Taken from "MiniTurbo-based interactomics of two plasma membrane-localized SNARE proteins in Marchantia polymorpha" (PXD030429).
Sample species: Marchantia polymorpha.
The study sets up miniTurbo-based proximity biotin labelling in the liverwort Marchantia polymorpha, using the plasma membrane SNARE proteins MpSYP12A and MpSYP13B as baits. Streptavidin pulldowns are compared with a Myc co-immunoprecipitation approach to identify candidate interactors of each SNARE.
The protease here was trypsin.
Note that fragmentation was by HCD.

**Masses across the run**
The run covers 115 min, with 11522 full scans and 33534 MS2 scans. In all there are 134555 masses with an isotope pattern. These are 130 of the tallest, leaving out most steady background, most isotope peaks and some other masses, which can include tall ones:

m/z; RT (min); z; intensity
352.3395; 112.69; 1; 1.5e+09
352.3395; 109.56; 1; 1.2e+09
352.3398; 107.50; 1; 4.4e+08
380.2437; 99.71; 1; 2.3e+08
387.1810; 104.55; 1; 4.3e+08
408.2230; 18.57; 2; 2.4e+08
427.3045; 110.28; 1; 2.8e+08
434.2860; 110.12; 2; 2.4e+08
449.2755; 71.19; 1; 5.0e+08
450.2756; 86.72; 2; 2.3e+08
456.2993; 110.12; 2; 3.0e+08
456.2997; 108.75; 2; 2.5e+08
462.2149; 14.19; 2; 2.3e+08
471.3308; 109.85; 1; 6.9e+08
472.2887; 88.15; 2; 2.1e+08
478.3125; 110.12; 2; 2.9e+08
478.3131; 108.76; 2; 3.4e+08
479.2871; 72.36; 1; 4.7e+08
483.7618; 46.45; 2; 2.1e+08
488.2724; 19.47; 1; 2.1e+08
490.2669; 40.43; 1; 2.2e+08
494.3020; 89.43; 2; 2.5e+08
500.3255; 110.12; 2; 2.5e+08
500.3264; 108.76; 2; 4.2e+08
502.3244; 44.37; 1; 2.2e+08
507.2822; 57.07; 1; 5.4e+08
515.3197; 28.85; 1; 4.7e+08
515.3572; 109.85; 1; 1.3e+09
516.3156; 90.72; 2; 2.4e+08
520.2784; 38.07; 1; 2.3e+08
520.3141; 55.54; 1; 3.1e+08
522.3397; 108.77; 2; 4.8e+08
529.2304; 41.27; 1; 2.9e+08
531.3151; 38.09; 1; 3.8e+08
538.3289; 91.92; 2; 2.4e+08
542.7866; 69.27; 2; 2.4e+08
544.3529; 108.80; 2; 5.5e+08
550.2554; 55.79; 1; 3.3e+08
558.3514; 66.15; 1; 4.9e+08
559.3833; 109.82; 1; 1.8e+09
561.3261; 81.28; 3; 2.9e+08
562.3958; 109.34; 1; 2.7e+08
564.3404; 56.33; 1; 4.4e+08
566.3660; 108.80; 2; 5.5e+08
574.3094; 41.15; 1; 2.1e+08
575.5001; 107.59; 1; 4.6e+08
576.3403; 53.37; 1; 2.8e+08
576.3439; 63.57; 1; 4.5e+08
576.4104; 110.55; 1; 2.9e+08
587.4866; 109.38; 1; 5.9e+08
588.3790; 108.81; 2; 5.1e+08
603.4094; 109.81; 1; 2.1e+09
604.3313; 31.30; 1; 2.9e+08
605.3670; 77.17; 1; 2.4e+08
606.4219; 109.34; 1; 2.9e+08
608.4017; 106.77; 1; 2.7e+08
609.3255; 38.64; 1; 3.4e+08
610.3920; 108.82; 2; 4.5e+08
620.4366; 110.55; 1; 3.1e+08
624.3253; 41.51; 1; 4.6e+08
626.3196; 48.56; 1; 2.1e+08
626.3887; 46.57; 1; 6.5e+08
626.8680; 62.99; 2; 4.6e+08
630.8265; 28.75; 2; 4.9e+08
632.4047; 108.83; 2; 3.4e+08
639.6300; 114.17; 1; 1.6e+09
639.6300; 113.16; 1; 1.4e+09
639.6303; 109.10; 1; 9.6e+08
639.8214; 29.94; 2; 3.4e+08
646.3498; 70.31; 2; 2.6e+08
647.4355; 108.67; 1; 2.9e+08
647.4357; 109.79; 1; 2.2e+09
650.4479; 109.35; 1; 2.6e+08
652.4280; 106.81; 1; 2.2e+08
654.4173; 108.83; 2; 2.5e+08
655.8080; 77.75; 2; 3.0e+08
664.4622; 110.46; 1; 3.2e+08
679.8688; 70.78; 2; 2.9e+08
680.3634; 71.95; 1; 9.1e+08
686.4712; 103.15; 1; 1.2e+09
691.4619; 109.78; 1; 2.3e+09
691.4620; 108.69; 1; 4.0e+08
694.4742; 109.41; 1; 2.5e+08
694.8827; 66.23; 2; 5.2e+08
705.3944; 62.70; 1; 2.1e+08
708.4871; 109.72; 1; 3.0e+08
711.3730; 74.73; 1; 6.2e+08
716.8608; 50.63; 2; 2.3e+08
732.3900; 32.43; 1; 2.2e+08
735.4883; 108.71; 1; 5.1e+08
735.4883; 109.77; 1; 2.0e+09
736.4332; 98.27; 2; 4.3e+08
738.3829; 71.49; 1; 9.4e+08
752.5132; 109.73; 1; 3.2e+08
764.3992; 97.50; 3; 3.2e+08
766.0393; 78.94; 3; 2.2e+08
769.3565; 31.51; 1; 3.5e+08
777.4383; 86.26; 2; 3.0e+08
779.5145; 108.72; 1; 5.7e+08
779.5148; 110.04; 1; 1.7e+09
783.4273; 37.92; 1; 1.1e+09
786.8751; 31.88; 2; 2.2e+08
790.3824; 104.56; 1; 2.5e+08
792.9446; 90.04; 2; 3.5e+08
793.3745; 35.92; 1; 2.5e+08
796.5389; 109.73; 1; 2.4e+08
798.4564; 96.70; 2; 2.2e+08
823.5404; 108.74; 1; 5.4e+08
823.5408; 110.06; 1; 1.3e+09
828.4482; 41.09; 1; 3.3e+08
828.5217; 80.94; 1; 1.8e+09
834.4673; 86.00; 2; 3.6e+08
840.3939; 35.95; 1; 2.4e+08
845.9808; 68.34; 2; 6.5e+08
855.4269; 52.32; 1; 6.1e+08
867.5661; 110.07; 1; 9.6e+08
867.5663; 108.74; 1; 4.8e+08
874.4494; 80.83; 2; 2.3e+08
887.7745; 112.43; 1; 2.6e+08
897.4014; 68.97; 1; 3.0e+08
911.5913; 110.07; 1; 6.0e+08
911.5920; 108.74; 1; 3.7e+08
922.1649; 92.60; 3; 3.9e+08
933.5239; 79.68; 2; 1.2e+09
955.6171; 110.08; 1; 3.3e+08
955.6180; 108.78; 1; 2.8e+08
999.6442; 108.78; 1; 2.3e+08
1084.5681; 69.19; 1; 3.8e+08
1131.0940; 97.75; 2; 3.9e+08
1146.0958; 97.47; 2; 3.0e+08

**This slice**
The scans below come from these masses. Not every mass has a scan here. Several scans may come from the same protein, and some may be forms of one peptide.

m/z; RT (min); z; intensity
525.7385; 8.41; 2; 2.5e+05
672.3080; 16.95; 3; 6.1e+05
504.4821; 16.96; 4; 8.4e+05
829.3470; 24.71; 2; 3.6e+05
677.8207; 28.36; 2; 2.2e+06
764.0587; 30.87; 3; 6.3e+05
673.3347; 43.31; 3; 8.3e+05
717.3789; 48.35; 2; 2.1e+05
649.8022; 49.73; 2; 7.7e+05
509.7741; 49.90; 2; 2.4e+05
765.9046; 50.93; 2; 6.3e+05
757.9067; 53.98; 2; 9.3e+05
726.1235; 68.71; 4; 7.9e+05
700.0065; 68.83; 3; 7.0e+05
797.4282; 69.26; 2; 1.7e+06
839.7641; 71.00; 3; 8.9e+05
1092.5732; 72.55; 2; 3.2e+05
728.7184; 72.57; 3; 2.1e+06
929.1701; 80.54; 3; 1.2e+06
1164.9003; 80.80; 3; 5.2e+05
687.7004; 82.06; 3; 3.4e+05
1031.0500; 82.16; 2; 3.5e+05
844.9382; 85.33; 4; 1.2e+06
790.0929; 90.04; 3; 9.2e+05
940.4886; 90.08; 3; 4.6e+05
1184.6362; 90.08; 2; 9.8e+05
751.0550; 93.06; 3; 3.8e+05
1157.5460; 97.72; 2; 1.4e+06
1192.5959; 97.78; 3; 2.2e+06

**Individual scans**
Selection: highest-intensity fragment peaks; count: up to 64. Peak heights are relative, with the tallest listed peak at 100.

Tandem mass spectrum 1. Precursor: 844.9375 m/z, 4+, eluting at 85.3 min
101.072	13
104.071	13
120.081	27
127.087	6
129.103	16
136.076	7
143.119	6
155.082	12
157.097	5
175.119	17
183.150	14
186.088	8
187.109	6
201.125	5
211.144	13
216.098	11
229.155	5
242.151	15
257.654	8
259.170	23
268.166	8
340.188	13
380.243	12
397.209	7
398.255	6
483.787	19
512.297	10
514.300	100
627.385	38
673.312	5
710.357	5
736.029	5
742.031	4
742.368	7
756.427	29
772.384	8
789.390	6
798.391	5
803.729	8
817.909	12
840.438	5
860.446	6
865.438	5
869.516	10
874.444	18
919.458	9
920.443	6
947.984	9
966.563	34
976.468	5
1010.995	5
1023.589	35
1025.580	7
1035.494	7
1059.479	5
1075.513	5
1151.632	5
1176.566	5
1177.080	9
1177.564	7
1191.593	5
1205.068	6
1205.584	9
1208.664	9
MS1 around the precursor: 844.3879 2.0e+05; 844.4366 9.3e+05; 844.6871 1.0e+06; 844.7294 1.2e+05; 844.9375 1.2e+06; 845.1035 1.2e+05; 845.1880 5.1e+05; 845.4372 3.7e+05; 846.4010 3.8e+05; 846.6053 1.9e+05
Peptide: VGGESKDVFKDGTVSAGIFGSQGQGPLEIPLER at M+2, probability 95%
Identified fragments: immonium Q (101.072), immonium F (120.081), GP-CO internal (127.087), a2+ (129.103), GP internal (155.082), b2+ (157.097), y1+ (175.119), PL-CO internal (183.150), QG internal (186.088), VS internal (187.109), TV internal (201.125), PL internal (211.144), SQ internal (216.098), AGI internal (242.151), y4++ (257.654), GPL internal (268.166), PLE internal (340.188), GPLE internal (397.209), y8++ (483.787), y9++ (512.297), y4+ (514.300), y5+ (627.385), b7+ (673.312), b14++ (710.357), b23+++ (742.031), b23+++ iso1 (742.368), y6+ (756.427), b8+ (772.384), b16++ (789.390), b25+++ (803.729), b17++ (817.909), b18-H2O++ (865.438), y7+ (869.516), b18++ (874.444), b9+ (919.458), b19++ (947.984), y8+ (966.563), b21-H2O++ (1010.995), y9+ (1023.589), b22-NH3++ (1075.513), y10+ (1151.632), b24++ (1176.566), y11+ (1208.664)

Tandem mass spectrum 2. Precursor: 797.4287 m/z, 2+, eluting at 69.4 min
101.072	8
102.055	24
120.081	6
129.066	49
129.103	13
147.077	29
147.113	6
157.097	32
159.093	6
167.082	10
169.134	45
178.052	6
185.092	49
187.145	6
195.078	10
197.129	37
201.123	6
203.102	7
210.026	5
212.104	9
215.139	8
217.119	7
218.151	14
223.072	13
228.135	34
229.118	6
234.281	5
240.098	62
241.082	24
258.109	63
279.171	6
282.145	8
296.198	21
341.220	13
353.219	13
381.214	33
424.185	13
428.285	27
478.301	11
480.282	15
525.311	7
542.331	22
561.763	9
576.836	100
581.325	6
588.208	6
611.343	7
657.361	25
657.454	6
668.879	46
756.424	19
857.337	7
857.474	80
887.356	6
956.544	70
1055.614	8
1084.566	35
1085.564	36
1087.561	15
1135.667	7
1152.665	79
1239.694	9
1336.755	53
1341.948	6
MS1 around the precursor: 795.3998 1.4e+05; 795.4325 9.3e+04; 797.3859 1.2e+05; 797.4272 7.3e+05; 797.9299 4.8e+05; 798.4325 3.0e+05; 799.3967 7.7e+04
Peptide: EQPSPVVTVDNPLAK, probability 99%
Identified fragments: immonium Q (101.072), a1+ (102.055), y1-H2O+ (129.103), y1+ (147.113), PS-CO internal (157.097), PS-H2O internal (167.082), PV-CO internal (169.134), PS internal (185.092), PV internal (197.129), y2-NH3+ (201.123), NP internal (212.104), y2+ (218.151), b2-H2O+ (240.098), b2-NH3+ (241.082), b2+ (258.109), PSP internal (282.145), PVV internal (296.198), PSPV internal (381.214), b4-H2O+ (424.185), y4+ (428.285), PSPVV internal (480.282), y5+ (542.331), y11++ (576.836), y12-H2O++ (611.343), y6+ (657.361), y13++ (668.879), y7+ (756.424), y8+ (857.474), y9+ (956.544), y10+ (1055.614), y11+ (1152.665), y12+ (1239.694), y13+ (1336.755)

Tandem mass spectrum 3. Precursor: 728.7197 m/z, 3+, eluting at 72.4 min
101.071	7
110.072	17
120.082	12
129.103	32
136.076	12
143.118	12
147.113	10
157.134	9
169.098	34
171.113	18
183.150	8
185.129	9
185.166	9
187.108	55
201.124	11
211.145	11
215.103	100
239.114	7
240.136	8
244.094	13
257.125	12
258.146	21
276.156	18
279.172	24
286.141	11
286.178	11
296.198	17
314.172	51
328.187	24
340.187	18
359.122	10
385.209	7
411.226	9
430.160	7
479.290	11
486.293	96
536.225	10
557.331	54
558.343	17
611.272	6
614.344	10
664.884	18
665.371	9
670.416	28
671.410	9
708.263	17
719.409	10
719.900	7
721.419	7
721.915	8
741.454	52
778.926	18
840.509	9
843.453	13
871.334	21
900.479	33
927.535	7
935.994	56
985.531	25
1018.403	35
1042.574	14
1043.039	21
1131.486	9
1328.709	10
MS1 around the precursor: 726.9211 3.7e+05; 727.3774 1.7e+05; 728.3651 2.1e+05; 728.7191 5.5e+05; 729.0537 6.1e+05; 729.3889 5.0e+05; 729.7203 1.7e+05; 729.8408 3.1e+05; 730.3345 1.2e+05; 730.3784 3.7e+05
Peptide: VDVANEDITGKDSVAIAPLEK, probability 99%
Identified fragments: y1-H2O+ (129.103), VA-CO internal (143.118), y1+ (147.113), AI-CO internal (157.134), AP internal (169.098), VA internal (171.113), PL-CO internal (183.150), AI internal (185.129), a2+ (187.108), PL internal (211.145), b2+ (215.103), NE internal (244.094), y2-H2O+ (258.146), y2+ (276.156), y5++ (279.172), DVA internal (286.141), a3+ (286.178), b3+ (314.172), PLE internal (340.187), NED internal (359.122), b4+ (385.209), APLE internal (411.226), ANED internal (430.160), y4+ (486.293), y5+ (557.331), b6-NH3+ (611.272), y12++ (614.344), y13++ (664.884), y6+ (670.416), y14++ (721.419), y14++ iso1 (721.915), y7+ (741.454), y15++ (778.926), y16++ (843.453), y17++ (900.479), y18++ (935.994), y19++ (985.531), y10+ (1042.574), y20++ (1043.039)

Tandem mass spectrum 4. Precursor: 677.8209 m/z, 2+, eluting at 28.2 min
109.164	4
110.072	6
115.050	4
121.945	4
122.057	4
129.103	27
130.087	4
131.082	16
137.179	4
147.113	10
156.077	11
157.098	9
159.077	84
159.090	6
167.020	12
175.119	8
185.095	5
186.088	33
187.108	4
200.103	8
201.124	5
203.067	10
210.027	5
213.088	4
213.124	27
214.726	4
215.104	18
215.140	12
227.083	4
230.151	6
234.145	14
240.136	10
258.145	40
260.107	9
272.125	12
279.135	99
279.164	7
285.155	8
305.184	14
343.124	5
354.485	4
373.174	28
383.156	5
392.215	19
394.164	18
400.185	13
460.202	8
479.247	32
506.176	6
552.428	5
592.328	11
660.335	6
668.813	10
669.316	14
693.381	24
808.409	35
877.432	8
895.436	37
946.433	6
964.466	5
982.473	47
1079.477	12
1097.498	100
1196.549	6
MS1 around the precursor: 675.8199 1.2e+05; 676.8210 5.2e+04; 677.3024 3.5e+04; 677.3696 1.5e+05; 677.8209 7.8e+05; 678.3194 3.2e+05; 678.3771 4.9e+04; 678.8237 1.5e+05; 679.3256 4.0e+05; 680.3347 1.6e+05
Peptide: TGVDSSDTLSSASK, probability 99%
Identified fragments: y1-H2O+ (129.103), y1-NH3+ (130.087), a2+ (131.082), y1+ (147.113), GV internal (157.098), b2+ (159.077), VD-CO internal (187.108), LS internal (201.124), DS internal (203.067), VD internal (215.104), TL internal (215.140), a3+ (230.151), y2+ (234.145), b3-H2O+ (240.136), b3+ (258.145), GVD internal (272.125), y3+ (305.184), b4+ (373.174), y4+ (392.215), b5+ (460.202), y5+ (479.247), y6+ (592.328), p-H2O++ (668.813), p-NH3++ (669.316), y7+ (693.381), y8+ (808.409), y9-H2O+ (877.432), y9+ (895.436), y10-H2O+ (964.466), y10+ (982.473), y11-H2O+ (1079.477), y11+ (1097.498)

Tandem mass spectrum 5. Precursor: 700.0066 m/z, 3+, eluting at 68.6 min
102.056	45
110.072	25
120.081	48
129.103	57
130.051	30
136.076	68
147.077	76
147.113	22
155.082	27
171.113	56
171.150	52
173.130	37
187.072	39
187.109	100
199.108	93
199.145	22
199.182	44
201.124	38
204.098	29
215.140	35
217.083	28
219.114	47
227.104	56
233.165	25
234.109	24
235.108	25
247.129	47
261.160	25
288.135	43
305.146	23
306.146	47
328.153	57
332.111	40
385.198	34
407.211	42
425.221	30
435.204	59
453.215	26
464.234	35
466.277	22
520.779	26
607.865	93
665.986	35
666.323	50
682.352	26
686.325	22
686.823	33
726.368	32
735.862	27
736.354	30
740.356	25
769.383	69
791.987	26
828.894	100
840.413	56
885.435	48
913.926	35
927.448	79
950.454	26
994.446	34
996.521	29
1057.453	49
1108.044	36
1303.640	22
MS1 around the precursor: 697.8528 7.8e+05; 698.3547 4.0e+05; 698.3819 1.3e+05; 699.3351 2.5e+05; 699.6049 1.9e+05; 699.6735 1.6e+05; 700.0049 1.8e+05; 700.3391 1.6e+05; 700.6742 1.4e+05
Peptide: TPELGEVSEDLSASSEYRK at M+1, probability 99%
Identified fragments: immonium E (102.056), y1-H2O+ (129.103), immonium Y (136.076), y1+ (147.113), a2+ (171.113), b2+ (199.108), b3+ (328.153), SED internal (332.111), y6++ (385.198), y8++ (464.234), y3+ (466.277), y9++ (520.779), y18+++ (665.986), y18+++ iso1 (666.323), y5+ (682.352), y12++ (686.325), y12++ iso1 (686.823), b7+ (726.368), y13++ (735.862), y6+ (769.383), y15++ (828.894), y7+ (840.413), y16++ (885.435), y8+ (927.448), b10+ (1057.453)

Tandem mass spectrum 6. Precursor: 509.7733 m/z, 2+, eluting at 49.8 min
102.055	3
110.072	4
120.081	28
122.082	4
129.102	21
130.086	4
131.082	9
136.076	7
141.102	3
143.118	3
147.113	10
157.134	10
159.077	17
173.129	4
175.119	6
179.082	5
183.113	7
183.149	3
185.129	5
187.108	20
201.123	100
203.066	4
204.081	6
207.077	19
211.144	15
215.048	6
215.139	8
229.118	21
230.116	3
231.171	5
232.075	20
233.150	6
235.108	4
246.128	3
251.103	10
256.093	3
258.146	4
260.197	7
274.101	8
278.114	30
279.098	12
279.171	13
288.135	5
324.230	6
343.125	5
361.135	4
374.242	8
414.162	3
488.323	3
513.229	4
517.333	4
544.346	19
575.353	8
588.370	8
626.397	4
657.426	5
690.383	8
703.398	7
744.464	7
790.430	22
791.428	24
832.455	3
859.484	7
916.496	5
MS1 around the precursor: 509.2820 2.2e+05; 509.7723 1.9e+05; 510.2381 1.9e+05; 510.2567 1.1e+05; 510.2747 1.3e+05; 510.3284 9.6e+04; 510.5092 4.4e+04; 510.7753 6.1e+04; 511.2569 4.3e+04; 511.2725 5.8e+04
Peptide: DLSDAGTVLK, probability 99%
Identified fragments: y1-H2O+ (129.102), y1-NH3+ (130.086), y1+ (147.113), a2+ (201.123), b2+ (229.118), SDA-H2O internal (256.093), GTV internal (258.146), y2+ (260.197), SDA internal (274.101), y5+ (517.333), y6+ (588.370), y7+ (703.398), y8+ (790.430)

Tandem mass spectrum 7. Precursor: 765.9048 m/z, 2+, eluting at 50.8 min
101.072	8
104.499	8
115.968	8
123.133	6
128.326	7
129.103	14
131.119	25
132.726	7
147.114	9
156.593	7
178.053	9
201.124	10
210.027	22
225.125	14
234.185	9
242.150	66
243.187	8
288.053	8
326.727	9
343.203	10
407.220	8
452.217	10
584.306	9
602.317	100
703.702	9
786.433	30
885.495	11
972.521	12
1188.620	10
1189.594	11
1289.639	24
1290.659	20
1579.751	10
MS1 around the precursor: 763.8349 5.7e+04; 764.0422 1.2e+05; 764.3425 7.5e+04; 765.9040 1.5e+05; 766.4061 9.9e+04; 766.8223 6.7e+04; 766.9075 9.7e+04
Peptide: LQTTDSVAIPTQEK, probability 99%
Identified fragments: immonium Q (101.072), y1-H2O+ (129.103), y1+ (147.114), b2-NH3+ (225.125), b2+ (242.150), b3+ (343.203), y5-H2O+ (584.306), y5+ (602.317), y7+ (786.433), y8+ (885.495), y9+ (972.521), y11+ (1188.620), y12+ (1289.639)

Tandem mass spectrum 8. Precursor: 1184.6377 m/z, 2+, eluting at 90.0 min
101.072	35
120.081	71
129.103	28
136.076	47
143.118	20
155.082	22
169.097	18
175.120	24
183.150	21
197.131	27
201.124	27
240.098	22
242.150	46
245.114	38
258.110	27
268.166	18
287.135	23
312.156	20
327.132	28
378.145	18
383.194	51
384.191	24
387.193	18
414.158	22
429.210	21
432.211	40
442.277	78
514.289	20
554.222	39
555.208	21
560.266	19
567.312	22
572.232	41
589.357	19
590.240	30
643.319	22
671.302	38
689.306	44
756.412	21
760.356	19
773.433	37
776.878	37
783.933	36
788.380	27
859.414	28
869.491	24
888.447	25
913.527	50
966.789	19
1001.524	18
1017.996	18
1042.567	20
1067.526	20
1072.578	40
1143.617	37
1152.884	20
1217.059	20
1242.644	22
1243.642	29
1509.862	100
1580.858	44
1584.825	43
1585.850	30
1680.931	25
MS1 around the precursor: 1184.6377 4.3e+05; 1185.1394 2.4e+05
Peptide: EQSSSAVVAPVAVTEPVQELLSK, probability 90%
Identified fragments: immonium Q (101.072), y1-H2O+ (129.103), b2-H2O+ (240.098), b2+ (258.110), VAP internal (268.166), b3-H2O+ (327.132), b4-H2O+ (414.158), PVQEL internal (567.312), b6-H2O+ (572.232), y5+ (589.357), b6+ (590.240), b7-H2O+ (671.302), b7+ (689.306), b8+ (788.380), b9+ (859.414), y8+ (913.527), y9+ (1042.567), y10+ (1143.617), y14+ (1509.862), y15+ (1580.858)

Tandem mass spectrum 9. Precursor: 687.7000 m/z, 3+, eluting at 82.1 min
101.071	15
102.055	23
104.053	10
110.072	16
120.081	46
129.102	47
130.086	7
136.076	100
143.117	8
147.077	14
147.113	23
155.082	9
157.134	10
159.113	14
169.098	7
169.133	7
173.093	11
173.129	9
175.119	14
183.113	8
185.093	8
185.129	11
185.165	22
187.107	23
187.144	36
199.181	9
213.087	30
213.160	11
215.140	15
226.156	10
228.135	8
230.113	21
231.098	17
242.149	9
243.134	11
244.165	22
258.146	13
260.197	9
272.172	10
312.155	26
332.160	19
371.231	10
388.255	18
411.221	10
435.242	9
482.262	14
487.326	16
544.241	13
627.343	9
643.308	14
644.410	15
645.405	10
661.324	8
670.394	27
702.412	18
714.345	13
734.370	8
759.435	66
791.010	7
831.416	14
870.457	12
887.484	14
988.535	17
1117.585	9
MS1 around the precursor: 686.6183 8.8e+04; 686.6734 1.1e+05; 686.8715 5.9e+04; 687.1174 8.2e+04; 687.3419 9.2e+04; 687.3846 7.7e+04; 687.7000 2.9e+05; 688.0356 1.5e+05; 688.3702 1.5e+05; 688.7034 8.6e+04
Peptide: VSYPDVVALETQGGSAVQLK, probability 99%
Identified fragments: immonium Q (101.071), immonium E (102.055), y1-H2O+ (129.102), y1-NH3+ (130.086), immonium Y (136.076), y1+ (147.113), AL-CO internal (157.134), a2+ (159.113), b2-H2O+ (169.098), PD-CO internal (185.093), AL internal (185.129), b2+ (187.107), PD internal (213.087), LE-CO internal (215.140), VQ internal (228.135), TQ internal (230.113), ET internal (231.098), QL internal (242.149), LE internal (243.134), y4++ (244.165), SAV internal (258.146), y2+ (260.197), PDV internal (312.155), b3-H2O+ (332.160), y3-NH3+ (371.231), y3+ (388.255), PDVV internal (411.221), y9-H2O++ (435.242), PDVVA internal (482.262), y4+ (487.326), b5-H2O+ (544.241), b6-H2O+ (643.308), b6+ (661.324), y7+ (702.412), y8+ (759.435), b8+ (831.416), y9-NH3+ (870.457), y9+ (887.484), y10+ (988.535), y11+ (1117.585)

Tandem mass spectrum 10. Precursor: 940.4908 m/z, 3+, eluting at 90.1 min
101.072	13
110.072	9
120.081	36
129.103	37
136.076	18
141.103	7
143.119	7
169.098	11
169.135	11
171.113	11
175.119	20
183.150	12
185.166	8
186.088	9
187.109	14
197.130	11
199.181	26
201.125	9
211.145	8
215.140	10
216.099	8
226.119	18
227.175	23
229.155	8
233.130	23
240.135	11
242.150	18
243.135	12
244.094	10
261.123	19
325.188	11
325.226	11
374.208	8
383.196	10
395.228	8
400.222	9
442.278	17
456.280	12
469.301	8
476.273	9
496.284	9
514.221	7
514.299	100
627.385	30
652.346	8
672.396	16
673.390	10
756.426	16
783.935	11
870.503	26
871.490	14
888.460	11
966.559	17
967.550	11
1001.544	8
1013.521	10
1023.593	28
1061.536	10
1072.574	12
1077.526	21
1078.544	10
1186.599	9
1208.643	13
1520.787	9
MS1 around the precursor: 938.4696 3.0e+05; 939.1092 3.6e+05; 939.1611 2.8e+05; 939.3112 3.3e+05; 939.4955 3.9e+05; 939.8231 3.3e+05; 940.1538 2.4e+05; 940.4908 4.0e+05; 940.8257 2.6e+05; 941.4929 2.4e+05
Peptide: DVFKDGTVSAGIFGSQGQGPLEIPLER at M+2, probability 90%
Identified fragments: immonium Q (101.072), immonium F (120.081), y1+ (175.119), a2+ (187.109), SAG internal (216.099), AGI internal (242.150), y3-NH3+ (400.222), y4-H2O+ (496.284), y4+ (514.299), y5+ (627.385), y6+ (756.426), y8+ (966.559), y9+ (1023.593), b11+ (1077.526)

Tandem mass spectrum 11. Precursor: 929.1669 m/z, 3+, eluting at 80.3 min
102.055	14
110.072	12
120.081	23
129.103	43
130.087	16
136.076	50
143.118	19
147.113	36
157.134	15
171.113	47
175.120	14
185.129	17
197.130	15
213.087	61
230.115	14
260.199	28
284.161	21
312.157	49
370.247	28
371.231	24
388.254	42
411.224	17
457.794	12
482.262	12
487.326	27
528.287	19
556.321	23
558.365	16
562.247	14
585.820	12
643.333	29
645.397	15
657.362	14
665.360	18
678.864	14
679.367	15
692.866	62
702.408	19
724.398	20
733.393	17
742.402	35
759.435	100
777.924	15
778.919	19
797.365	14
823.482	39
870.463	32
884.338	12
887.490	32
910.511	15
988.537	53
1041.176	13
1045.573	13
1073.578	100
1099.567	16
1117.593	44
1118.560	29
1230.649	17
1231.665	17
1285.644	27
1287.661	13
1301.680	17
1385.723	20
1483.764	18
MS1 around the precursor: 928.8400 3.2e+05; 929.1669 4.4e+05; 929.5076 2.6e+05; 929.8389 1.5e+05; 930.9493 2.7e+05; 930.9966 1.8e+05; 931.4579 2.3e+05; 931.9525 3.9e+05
Peptide: AVASARPAVSYPDVVALETQGGSAVQLK at M+1, probability 99%
Identified fragments: immonium E (102.055), y1-H2O+ (129.103), y1-NH3+ (130.087), immonium Y (136.076), a2+ (143.118), y1+ (147.113), AL-CO internal (157.134), b2+ (171.113), AL internal (185.129), PD internal (213.087), TQ internal (230.115), y2+ (260.199), PDV internal (312.157), y3-H2O+ (370.247), y3-NH3+ (371.231), y3+ (388.254), PDVV internal (411.224), PDVVA internal (482.262), y4+ (487.326), b11-H2O++ (528.287), b6+ (556.321), y5+ (558.365), b12++ (585.820), b13++ (643.333), y6+ (645.397), b14++ (692.866), y7+ (702.408), b8+ (724.398), b15-H2O++ (733.393), b15++ (742.402), y8+ (759.435), b16++ (777.924), b9+ (823.482), y9-NH3+ (870.463), y9+ (887.490), b10+ (910.511), y10+ (988.537), b11+ (1073.578), y11-H2O+ (1099.567), y11+ (1117.593), y12+ (1230.649), b13+ (1285.644), b15+ (1483.764)

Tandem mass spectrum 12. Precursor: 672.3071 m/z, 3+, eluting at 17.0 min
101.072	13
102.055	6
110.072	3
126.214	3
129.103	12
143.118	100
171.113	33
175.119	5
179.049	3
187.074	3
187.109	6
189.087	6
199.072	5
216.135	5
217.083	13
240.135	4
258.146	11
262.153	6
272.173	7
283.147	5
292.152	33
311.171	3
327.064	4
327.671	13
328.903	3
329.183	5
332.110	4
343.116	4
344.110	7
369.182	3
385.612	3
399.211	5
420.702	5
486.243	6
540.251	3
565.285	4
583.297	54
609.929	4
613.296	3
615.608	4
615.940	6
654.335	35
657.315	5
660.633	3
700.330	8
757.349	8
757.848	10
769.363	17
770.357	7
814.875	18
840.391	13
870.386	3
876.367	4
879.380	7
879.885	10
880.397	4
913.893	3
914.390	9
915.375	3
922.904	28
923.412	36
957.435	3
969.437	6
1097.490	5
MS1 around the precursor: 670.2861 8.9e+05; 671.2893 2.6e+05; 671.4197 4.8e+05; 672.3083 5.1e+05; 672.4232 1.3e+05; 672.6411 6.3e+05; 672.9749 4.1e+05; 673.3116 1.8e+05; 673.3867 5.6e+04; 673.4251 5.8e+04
Peptide: GLSEDNSSKQEADAPSHSR, probability 99%
Identified fragments: immonium Q (101.072), immonium E (102.055), immonium H (110.072), a2+ (143.118), b2+ (171.113), y1+ (175.119), AD internal (187.074), SE-CO internal (189.087), SE-H2O internal (199.072), SK internal (216.135), SE internal (217.083), b3-H2O+ (240.135), b3+ (258.146), y2+ (262.153), y5-H2O++ (283.147), y5++ (292.152), y6++ (327.671), SED internal (332.110), b4-H2O+ (369.182), y3+ (399.211), y8++ (420.702), y4+ (486.243), y10-H2O++ (540.251), y5-H2O+ (565.285), y5+ (583.297), y11++ (613.296), y17+++ (615.608), y17+++ iso1 (615.940), y6+ (654.335), y13++ (700.330), y14++ (757.349), y14++ iso1 (757.848), y7+ (769.363), y15++ (814.875), y8+ (840.391), y16-H2O++ (870.386), y16++ (879.380), y16++ iso1 (879.885), y17-H2O++ (913.893), y17-NH3++ (914.390), y17++ (922.904), y17++ iso1 (923.412), y9+ (969.437), y10+ (1097.490)

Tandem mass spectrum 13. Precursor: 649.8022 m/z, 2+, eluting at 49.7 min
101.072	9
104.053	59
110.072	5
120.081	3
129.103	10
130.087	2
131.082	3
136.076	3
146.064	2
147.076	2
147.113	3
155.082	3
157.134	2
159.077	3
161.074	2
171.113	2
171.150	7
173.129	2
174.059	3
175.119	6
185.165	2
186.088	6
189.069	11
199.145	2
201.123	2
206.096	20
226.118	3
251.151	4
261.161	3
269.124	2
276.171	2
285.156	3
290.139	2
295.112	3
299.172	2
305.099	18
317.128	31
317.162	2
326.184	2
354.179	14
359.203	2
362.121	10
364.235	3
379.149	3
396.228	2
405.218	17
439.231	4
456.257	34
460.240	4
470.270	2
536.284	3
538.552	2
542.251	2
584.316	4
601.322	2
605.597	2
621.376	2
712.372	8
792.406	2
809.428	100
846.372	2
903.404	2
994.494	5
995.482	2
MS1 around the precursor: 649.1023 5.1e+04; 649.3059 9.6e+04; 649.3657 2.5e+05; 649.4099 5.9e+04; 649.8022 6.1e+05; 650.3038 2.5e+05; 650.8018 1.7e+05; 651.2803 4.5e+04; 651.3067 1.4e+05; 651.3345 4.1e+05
Peptide: [Acetyl]-MMGQPGAQPPSR, probability 99%
Identified fragments: immonium Q (101.072), immonium M (104.053), a1+ (146.064), PG internal (155.082), MG-CO internal (161.074), b1+ (174.059), y1+ (175.119), GQ internal (186.088), MG internal (189.069), QP internal (226.118), b2+ (305.099), MGQ internal (317.128), QPGA internal (354.179), y3+ (359.203), b3+ (362.121), y8++ (405.218), y4-NH3+ (439.231), y4+ (456.257), y9-H2O++ (460.240), y5+ (584.316), y7+ (712.372), y8-NH3+ (792.406), y8+ (809.428)

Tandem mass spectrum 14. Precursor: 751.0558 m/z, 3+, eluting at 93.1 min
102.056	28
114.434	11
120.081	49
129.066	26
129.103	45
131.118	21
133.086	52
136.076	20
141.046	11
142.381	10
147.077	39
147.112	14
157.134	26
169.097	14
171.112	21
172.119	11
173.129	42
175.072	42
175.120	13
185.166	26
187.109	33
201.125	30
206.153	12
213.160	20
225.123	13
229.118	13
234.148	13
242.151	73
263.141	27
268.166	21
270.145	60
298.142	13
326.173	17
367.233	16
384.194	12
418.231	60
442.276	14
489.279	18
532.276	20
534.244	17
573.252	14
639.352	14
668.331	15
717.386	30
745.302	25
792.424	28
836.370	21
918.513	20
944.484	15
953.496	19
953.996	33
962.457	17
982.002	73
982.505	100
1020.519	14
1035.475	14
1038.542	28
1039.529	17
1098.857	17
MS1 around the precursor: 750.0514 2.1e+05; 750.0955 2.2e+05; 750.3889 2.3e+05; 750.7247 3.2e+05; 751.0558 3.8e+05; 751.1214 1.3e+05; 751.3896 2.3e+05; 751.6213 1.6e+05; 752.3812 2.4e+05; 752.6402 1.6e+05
Peptide: SSLGGTEDLIKELDFLNPSSK at M+1, probability 99%
Identified fragments: immonium E (102.056), immonium F (120.081), y1-H2O+ (129.103), a2+ (147.077), y1+ (147.112), b2+ (175.072), y2+ (234.148), b3-H2O+ (270.145), b5-H2O+ (384.194), y4+ (418.231), y5+ (532.276), y11++ (639.352), y7+ (792.424), y17-H2O++ (944.484), y17++ (953.496), y17++ iso1 (953.996), y18++ (982.002), y18++ iso1 (982.505), y9+ (1020.519), y19++ (1038.542)

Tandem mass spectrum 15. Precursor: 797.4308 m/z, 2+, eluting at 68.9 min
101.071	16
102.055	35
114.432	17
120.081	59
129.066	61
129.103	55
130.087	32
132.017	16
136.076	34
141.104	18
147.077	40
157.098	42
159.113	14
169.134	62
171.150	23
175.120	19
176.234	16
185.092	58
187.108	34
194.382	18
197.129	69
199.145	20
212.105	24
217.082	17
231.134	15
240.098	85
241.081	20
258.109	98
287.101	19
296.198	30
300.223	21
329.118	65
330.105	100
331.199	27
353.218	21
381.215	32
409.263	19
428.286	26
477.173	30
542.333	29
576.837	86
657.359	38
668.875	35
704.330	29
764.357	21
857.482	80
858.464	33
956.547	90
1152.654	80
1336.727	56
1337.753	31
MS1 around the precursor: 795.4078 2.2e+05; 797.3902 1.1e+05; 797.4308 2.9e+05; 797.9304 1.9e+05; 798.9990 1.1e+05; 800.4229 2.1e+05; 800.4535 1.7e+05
The same precursor as scan 2. The peaks in common include scan 2's y5+, y6+, y8+, y9+, y11+, y11++, y13+ and y13++.
Peptide: EQPSPVVTVDNPLAK, probability 99%
Identified fragments: immonium Q (101.071), a1+ (102.055), y1-H2O+ (129.103), y1-NH3+ (130.087), b2-H2O+ (240.098), b2-NH3+ (241.081), b2+ (258.109), PVV internal (296.198), PSPV internal (381.215), y4+ (428.286), y5+ (542.333), y11++ (576.837), y6+ (657.359), y13++ (668.875), y8+ (857.482), y9+ (956.547), y11+ (1152.654), y13+ (1336.727)

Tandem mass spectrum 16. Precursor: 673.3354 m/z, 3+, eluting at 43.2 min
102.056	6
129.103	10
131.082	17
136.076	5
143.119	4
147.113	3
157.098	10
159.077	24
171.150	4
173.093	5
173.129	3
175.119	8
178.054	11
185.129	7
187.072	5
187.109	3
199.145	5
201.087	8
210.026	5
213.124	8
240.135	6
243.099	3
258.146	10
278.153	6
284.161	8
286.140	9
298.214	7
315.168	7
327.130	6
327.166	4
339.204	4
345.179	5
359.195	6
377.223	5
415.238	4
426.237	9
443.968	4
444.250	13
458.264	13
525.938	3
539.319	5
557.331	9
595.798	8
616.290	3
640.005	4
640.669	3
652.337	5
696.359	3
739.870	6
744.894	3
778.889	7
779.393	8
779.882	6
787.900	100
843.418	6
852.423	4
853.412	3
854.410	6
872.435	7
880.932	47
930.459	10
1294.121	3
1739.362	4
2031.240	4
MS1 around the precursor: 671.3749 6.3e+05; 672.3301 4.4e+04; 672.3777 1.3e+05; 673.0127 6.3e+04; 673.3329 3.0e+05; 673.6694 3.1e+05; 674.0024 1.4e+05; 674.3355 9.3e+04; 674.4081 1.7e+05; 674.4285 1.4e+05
Peptide: SAVGEPSSISSAESANVNRR, probability 90%
Identified fragments: immonium E (102.056), VG-CO internal (129.103), a2+ (131.082), VG internal (157.098), b2+ (159.077), AE-CO internal (173.093), y1+ (175.119), GE internal (187.072), AE internal (201.087), b3-H2O+ (240.135), b3+ (258.146), VGE internal (286.140), b4+ (315.168), ISSA internal (359.195), y11++ (595.798), y12++ (652.337), y15-H2O++ (778.889), y15-NH3++ (779.393), y15++ (787.900), y16-H2O++ (843.418), y16++ (852.423), y17++ (880.932), y18++ (930.459)

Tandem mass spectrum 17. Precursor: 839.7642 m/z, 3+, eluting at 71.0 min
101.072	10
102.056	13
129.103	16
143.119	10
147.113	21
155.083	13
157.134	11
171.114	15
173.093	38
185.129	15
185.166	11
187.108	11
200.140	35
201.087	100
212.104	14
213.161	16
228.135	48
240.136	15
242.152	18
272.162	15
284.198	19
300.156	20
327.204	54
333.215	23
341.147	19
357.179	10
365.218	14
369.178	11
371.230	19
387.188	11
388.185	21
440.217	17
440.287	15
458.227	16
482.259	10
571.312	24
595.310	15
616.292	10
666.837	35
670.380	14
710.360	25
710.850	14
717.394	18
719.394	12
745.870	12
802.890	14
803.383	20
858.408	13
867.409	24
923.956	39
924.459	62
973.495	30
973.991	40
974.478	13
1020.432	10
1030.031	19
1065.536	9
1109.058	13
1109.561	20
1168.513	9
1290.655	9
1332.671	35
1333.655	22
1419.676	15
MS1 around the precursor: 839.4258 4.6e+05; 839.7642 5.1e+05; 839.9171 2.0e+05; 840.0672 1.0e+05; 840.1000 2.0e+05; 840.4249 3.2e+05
Peptide: AEVSALVLENASPSGDEKSEAVSVK at M+1, probability 99%
Identified fragments: immonium E (102.056), y1-H2O+ (129.103), AV-CO internal (143.119), y1+ (147.113), AL-CO internal (157.134), AV internal (171.114), a2+ (173.093), AL internal (185.129), LV-CO internal (185.166), VS internal (187.108), b2+ (201.087), LV internal (213.161), a3+ (272.162), ALV internal (284.198), b3+ (300.156), y3+ (333.215), LEN internal (357.179), b4-H2O+ (369.178), VSAL internal (371.230), b4+ (387.188), b5-H2O+ (440.217), b5+ (458.227), b6+ (571.312), y13++ (666.837), b7+ (670.380), y14++ (710.360), y7+ (719.394), y15++ (745.870), y16++ (802.890), y17-H2O++ (858.408), y17++ (867.409), y18++ (923.956), y18++ iso1 (924.459), y19++ (973.495), y19++ iso1 (973.991), y20++ (1030.031), y21++ (1065.536), y22++ (1109.058), y22++ iso1 (1109.561), y13+ (1332.671), y14+ (1419.676)

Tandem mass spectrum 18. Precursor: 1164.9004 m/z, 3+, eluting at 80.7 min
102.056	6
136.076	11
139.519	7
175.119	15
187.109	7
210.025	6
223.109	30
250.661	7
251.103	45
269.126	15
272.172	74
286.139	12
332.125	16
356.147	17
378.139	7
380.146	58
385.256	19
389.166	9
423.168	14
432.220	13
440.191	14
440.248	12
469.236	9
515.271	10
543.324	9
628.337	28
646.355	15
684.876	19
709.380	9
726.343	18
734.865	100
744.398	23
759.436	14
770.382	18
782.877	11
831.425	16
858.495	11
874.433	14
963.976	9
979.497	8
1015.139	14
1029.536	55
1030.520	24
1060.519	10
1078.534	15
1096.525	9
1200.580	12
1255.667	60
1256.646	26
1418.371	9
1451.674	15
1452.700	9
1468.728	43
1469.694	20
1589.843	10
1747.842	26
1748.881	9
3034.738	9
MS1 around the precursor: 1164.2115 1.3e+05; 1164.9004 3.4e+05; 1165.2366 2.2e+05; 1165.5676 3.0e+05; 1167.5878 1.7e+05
Peptide: LTGSVSSLSYTPEELSSVDAPGNGNPTSGGSSALPR at M+1, probability 90%
Identified fragments: immonium E (102.056), immonium Y (136.076), y1+ (175.119), SV internal (187.109), SY-CO internal (223.109), SY internal (251.103), PGN internal (269.126), y2+ (272.172), VDA internal (286.139), PEE internal (356.147), y3+ (385.256), SSVD internal (389.166), PGNGN internal (440.191), b5-H2O+ (440.248), y11++ (515.271), y5+ (543.324), y16-NH3++ (726.343), y16++ (734.865), y8+ (744.398), y17++ (770.382), y9+ (831.425), y11+ (1029.536), b11-H2O+ (1078.534), y13+ (1200.580), b14+ (1451.674), y16+ (1468.728)

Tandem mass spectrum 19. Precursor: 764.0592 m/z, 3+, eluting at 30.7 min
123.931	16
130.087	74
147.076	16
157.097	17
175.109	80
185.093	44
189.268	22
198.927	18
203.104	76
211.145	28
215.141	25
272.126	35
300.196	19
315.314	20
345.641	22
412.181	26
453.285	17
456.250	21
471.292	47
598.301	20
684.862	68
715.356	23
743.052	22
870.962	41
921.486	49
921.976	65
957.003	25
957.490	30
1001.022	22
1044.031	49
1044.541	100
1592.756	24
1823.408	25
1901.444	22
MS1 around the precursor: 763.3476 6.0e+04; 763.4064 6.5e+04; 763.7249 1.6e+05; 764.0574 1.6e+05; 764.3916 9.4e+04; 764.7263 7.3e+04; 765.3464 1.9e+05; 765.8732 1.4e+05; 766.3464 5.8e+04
Peptide: TTSSATTISAPGKGDAKDEPVQK at M+1, probability 90%
Identified fragments: y1-NH3+ (130.087), a2+ (175.109), b2-H2O+ (185.093), b2+ (203.104), TI internal (215.141), b3-H2O+ (272.126), y4-H2O+ (453.285), y4+ (471.292), y13++ (684.862), y6+ (715.356), y17++ (870.962), y18++ (921.486), y19++ (957.003), y21++ (1044.031), y21++ iso1 (1044.541)

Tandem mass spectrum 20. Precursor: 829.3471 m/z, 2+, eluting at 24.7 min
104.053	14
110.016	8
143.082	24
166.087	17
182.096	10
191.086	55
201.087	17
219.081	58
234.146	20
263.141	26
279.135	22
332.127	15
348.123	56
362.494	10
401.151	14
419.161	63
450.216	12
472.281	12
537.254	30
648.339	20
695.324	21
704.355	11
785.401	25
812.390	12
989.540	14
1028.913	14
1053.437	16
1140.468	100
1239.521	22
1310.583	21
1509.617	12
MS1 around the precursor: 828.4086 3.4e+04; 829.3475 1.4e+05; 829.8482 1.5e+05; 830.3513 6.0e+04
Peptide: SMEAVSDNESASSESK, probability 99%
Identified fragments: immonium M (104.053), a2+ (191.086), EA internal (201.087), b2+ (219.081), y2+ (234.146), MEA internal (332.127), b3+ (348.123), b4-H2O+ (401.151), b4+ (419.161), y4+ (450.216), y5+ (537.254), y7+ (695.324), y10+ (1053.437), y11+ (1140.468), y12+ (1239.521), y13+ (1310.583)

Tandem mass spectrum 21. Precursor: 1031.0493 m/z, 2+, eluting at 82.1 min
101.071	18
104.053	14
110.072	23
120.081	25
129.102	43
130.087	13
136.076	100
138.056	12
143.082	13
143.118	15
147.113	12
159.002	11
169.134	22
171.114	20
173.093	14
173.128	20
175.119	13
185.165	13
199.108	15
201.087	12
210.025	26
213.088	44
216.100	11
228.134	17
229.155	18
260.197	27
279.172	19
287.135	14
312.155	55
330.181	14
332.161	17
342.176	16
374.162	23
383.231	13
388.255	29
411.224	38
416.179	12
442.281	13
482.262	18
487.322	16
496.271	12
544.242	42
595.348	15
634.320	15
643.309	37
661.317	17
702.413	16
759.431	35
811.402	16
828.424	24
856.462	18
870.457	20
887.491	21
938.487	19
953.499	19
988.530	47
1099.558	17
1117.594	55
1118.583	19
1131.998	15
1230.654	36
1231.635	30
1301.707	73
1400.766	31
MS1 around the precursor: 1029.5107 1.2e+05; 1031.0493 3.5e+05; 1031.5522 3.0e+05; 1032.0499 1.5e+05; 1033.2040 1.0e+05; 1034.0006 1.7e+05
Same neutral mass as scan 9, in a different charge state and at about the same time. Shared peaks include that scan's y2+, y3+, y4+, y7+, y8+, y9+, y10+ and y11+.
Peptide: VSYPDVVALETQGGSAVQLK, probability 99%
Identified fragments: immonium Q (101.071), y1-H2O+ (129.102), y1-NH3+ (130.087), immonium Y (136.076), VA-CO internal (143.118), y1+ (147.113), VA internal (171.114), PD internal (213.088), VQ internal (228.134), y2+ (260.197), TQG internal (287.135), PDV internal (312.155), b3-H2O+ (332.161), y3+ (388.255), PDVV internal (411.224), ETQG internal (416.179), PDVVA internal (482.262), y4+ (487.322), b5-H2O+ (544.242), b6-H2O+ (643.309), b6+ (661.317), y7+ (702.413), y8+ (759.431), y17++ (856.462), y9-NH3+ (870.457), y9+ (887.491), y10+ (988.530), y11-H2O+ (1099.558), y11+ (1117.594), y12+ (1230.654), y13+ (1301.707), y14+ (1400.766)

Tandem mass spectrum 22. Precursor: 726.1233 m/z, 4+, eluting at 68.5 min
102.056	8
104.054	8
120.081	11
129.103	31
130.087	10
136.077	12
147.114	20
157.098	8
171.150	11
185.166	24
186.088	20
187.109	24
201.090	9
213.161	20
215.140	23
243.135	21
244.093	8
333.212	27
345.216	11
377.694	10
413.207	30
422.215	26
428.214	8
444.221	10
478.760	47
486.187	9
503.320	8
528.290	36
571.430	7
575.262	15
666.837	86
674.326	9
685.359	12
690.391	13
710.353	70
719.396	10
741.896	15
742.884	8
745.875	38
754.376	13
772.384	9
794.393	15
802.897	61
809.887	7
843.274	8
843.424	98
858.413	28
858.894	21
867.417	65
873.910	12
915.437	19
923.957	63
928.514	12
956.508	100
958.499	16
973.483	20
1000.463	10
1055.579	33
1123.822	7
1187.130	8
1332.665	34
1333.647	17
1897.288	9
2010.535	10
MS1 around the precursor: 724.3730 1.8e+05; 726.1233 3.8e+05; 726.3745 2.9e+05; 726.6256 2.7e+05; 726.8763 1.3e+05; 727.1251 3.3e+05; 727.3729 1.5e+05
Peptide: AGEKAEVSALVLENASPSGDEKSEAVSVK, probability 99%
Identified fragments: immonium E (102.056), y1-H2O+ (129.103), y1-NH3+ (130.087), y1+ (147.114), LV-CO internal (185.166), NA internal (186.088), VS internal (187.109), AE internal (201.090), LV internal (213.161), LE-CO internal (215.140), LE internal (243.135), EN internal (244.093), y3+ (333.212), b8-H2O++ (377.694), b9-H2O++ (413.207), b9++ (422.215), LENA internal (428.214), b10++ (478.760), PSGDE internal (486.187), y5+ (503.320), b11++ (528.290), y13++ (666.837), b7+ (685.359), y14++ (710.353), y7+ (719.396), b15++ (741.896), y15++ (745.875), b8-H2O+ (754.376), b8+ (772.384), y16++ (802.897), b9+ (843.424), y17-H2O++ (858.413), y17-NH3++ (858.894), y17++ (867.417), y18-NH3++ (915.437), y18++ (923.957), a10+ (928.514), b10+ (956.508), y19++ (973.483), b11+ (1055.579), y13+ (1332.665)

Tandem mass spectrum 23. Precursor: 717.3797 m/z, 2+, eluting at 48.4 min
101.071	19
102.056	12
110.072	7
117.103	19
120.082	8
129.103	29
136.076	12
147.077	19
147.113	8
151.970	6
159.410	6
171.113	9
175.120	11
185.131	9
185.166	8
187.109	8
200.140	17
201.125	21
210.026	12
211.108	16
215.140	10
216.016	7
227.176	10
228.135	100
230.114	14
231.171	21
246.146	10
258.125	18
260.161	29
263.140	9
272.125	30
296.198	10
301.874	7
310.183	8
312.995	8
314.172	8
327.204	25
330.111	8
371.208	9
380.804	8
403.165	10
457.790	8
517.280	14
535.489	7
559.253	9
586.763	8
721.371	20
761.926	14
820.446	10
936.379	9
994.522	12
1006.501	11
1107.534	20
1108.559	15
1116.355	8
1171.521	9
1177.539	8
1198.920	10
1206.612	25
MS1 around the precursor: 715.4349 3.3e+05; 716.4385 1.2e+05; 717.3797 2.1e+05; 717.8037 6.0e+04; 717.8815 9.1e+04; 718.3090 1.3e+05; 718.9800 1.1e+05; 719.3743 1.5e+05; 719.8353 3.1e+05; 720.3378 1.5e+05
Peptide: VQVTDAVTVSSAEK, probability 90%
Identified fragments: immonium Q (101.071), immonium E (102.056), y1-H2O+ (129.103), y1+ (147.113), a2+ (200.140), b2-NH3+ (211.108), b2+ (228.135), b3+ (327.204), y7+ (721.371), y8+ (820.446), y10+ (1006.501), y11+ (1107.534), y12+ (1206.612)

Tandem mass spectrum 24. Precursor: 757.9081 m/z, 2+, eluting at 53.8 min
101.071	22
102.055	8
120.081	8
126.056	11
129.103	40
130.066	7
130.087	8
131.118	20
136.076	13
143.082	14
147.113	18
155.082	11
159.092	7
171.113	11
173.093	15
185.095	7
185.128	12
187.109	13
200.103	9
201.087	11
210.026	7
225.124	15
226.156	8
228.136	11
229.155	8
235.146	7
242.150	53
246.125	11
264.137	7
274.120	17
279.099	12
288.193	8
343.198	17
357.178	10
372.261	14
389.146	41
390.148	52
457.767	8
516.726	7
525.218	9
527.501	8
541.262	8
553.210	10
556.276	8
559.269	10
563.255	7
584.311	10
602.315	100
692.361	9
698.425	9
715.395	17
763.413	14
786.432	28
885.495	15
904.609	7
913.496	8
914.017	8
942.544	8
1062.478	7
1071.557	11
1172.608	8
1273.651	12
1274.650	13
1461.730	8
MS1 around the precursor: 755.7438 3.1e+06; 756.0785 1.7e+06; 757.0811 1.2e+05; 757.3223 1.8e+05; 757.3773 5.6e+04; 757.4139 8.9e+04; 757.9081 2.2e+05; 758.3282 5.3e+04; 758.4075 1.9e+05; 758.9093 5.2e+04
Peptide: LQTTDAVAIPTQEK, probability 99%
Identified fragments: immonium Q (101.071), immonium E (102.055), y1-H2O+ (129.103), y1-NH3+ (130.087), y1+ (147.113), b2-NH3+ (225.124), b2+ (242.150), b3+ (343.198), DAVA internal (357.178), b5-H2O+ (541.262), b5+ (559.269), y5-H2O+ (584.311), y5+ (602.315), y13-H2O++ (692.361), y6+ (715.395), y7+ (786.432), y8+ (885.495), b9+ (913.496), y10+ (1071.557), y11+ (1172.608), y12+ (1273.651), y12+ iso1 (1274.650)

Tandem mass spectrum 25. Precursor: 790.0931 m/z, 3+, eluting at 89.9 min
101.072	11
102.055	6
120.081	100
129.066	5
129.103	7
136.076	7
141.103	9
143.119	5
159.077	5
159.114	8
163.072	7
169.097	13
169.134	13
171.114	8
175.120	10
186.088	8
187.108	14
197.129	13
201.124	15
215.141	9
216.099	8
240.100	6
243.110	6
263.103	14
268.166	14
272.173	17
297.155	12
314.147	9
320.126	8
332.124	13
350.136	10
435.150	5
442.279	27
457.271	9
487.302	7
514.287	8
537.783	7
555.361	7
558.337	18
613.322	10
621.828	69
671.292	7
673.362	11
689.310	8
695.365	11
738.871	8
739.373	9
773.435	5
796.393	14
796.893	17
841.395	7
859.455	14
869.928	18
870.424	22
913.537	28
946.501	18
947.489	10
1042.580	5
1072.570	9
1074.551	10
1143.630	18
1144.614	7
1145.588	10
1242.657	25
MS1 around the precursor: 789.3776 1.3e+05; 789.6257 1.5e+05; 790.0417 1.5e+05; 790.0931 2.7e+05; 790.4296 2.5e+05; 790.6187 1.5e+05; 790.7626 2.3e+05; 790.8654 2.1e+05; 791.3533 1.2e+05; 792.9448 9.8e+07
Same neutral mass as scan 8, in a different charge state and at about the same time. The peaks in common include scan 8's b7+, y8+, y9+ and y10+.
Peptide: EQSSSAVVAPVAVTEPVQELLSK, probability 60%
Identified fragments: immonium Q (101.072), a1+ (102.055), y1-H2O+ (129.103), b2-H2O+ (240.100), y8++ (457.271), b7+ (689.310), y8+ (913.537), y9+ (1042.580), y10+ (1143.630)

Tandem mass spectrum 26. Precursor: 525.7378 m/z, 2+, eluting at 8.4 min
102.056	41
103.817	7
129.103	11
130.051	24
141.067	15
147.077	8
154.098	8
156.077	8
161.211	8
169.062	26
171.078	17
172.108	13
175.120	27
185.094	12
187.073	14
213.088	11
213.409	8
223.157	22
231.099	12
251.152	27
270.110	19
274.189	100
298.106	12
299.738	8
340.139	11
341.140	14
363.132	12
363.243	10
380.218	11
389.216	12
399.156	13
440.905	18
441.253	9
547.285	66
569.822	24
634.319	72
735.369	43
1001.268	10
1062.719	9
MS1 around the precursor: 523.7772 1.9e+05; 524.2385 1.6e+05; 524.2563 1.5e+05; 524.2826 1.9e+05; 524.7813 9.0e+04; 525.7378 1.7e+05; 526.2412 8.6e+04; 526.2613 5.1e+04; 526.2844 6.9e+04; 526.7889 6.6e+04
Peptide: EGETSGTDVR, probability 99%
Identified fragments: a1+ (102.056), b2-H2O+ (169.062), y1+ (175.120), b2+ (187.073), ET-H2O internal (213.088), ET internal (231.099), y2+ (274.189), b3-H2O+ (298.106), y3+ (389.216), b4-H2O+ (399.156), y5+ (547.285), y6+ (634.319), y7+ (735.369)

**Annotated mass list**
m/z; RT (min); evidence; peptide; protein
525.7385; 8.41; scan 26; EGETSGTDVR; C2H2-type domain-containing protein (A0A176WEI8)
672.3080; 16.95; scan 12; GLSEDNSSKQEADAPSHSR; C2H2-type domain-containing protein (A0A176WEI8)
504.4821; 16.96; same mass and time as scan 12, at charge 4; GLSEDNSSKQEADAPSHSR; C2H2-type domain-containing protein (A0A176WEI8)
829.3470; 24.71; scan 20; SMEAVSDNESASSESK; C2H2-type domain-containing protein (A0A176WEI8)
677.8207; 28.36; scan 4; TGVDSSDTLSSASK; C2H2-type domain-containing protein (A0A176WEI8)
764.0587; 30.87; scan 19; TTSSATTISAPGKGDAKDEPVQK at M+1; C2H2-type domain-containing protein (A0A176WEI8)
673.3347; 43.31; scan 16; SAVGEPSSISSAESANVNRR; C2H2-type domain-containing protein (A0A176WEI8)
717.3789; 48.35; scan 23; VQVTDAVTVSSAEK; C2H2-type domain-containing protein (A0A176WEI8)
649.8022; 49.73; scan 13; [Acetyl]-MMGQPGAQPPSR; C2H2-type domain-containing protein (A0A176WEI8)
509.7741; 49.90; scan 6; DLSDAGTVLK; C2H2-type domain-containing protein (A0A176WEI8)
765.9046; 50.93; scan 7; LQTTDSVAIPTQEK; C2H2-type domain-containing protein (A0A176WEI8)
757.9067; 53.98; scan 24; LQTTDAVAIPTQEK; C2H2-type domain-containing protein (A0A176WEI8)
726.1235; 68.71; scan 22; AGEKAEVSALVLENASPSGDEKSEAVSVK; C2H2-type domain-containing protein (A0A176WEI8)
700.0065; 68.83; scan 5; TPELGEVSEDLSASSEYRK at M+1; C2H2-type domain-containing protein (A0A176WEI8)
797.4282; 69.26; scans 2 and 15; EQPSPVVTVDNPLAK; C2H2-type domain-containing protein (A0A176WEI8)
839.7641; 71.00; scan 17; AEVSALVLENASPSGDEKSEAVSVK at M+1; C2H2-type domain-containing protein (A0A176WEI8)
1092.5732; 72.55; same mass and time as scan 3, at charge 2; VDVANEDITGKDSVAIAPLEK; C2H2-type domain-containing protein (A0A176WEI8)
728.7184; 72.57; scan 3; VDVANEDITGKDSVAIAPLEK; C2H2-type domain-containing protein (A0A176WEI8)
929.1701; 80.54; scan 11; AVASARPAVSYPDVVALETQGGSAVQLK at M+1; C2H2-type domain-containing protein (A0A176WEI8)
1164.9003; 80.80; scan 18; LTGSVSSLSYTPEELSSVDAPGNGNPTSGGSSALPR at M+1; C2H2-type domain-containing protein (A0A176WEI8)
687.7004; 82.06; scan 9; VSYPDVVALETQGGSAVQLK; C2H2-type domain-containing protein (A0A176WEI8)
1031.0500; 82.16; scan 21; VSYPDVVALETQGGSAVQLK; C2H2-type domain-containing protein (A0A176WEI8)
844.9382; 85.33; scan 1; VGGESKDVFKDGTVSAGIFGSQGQGPLEIPLER at M+2; C2H2-type domain-containing protein (A0A176WEI8)
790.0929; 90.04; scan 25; EQSSSAVVAPVAVTEPVQELLSK (uncertain); C2H2-type domain-containing protein (A0A176WEI8), if the peptide is right
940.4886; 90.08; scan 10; DVFKDGTVSAGIFGSQGQGPLEIPLER at M+2; C2H2-type domain-containing protein (A0A176WEI8)
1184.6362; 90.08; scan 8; EQSSSAVVAPVAVTEPVQELLSK; C2H2-type domain-containing protein (A0A176WEI8)
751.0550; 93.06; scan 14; SSLGGTEDLIKELDFLNPSSK at M+1; C2H2-type domain-containing protein (A0A176WEI8)
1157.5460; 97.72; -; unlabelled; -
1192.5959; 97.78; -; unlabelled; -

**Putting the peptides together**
- Scans 1, 2, 3, 4, 5, 6, 7, 8, 9, 10, 11, 12, 13, 14, 15, 16, 17, 18, 19, 20, 21, 22, 23, 24 and 26: 23 peptides of C2H2-type domain-containing protein (AXG93_2294s1380, A0A176WEI8). These scans cover residues 1-12, 27-62, 72-92, 142-157, 176-203, 277-299, 533-571, 603-651, 666-679, 694-745, 783-792, 865-945 and 1022-1031 of its 1153 residues. Scan 25 may belong here too.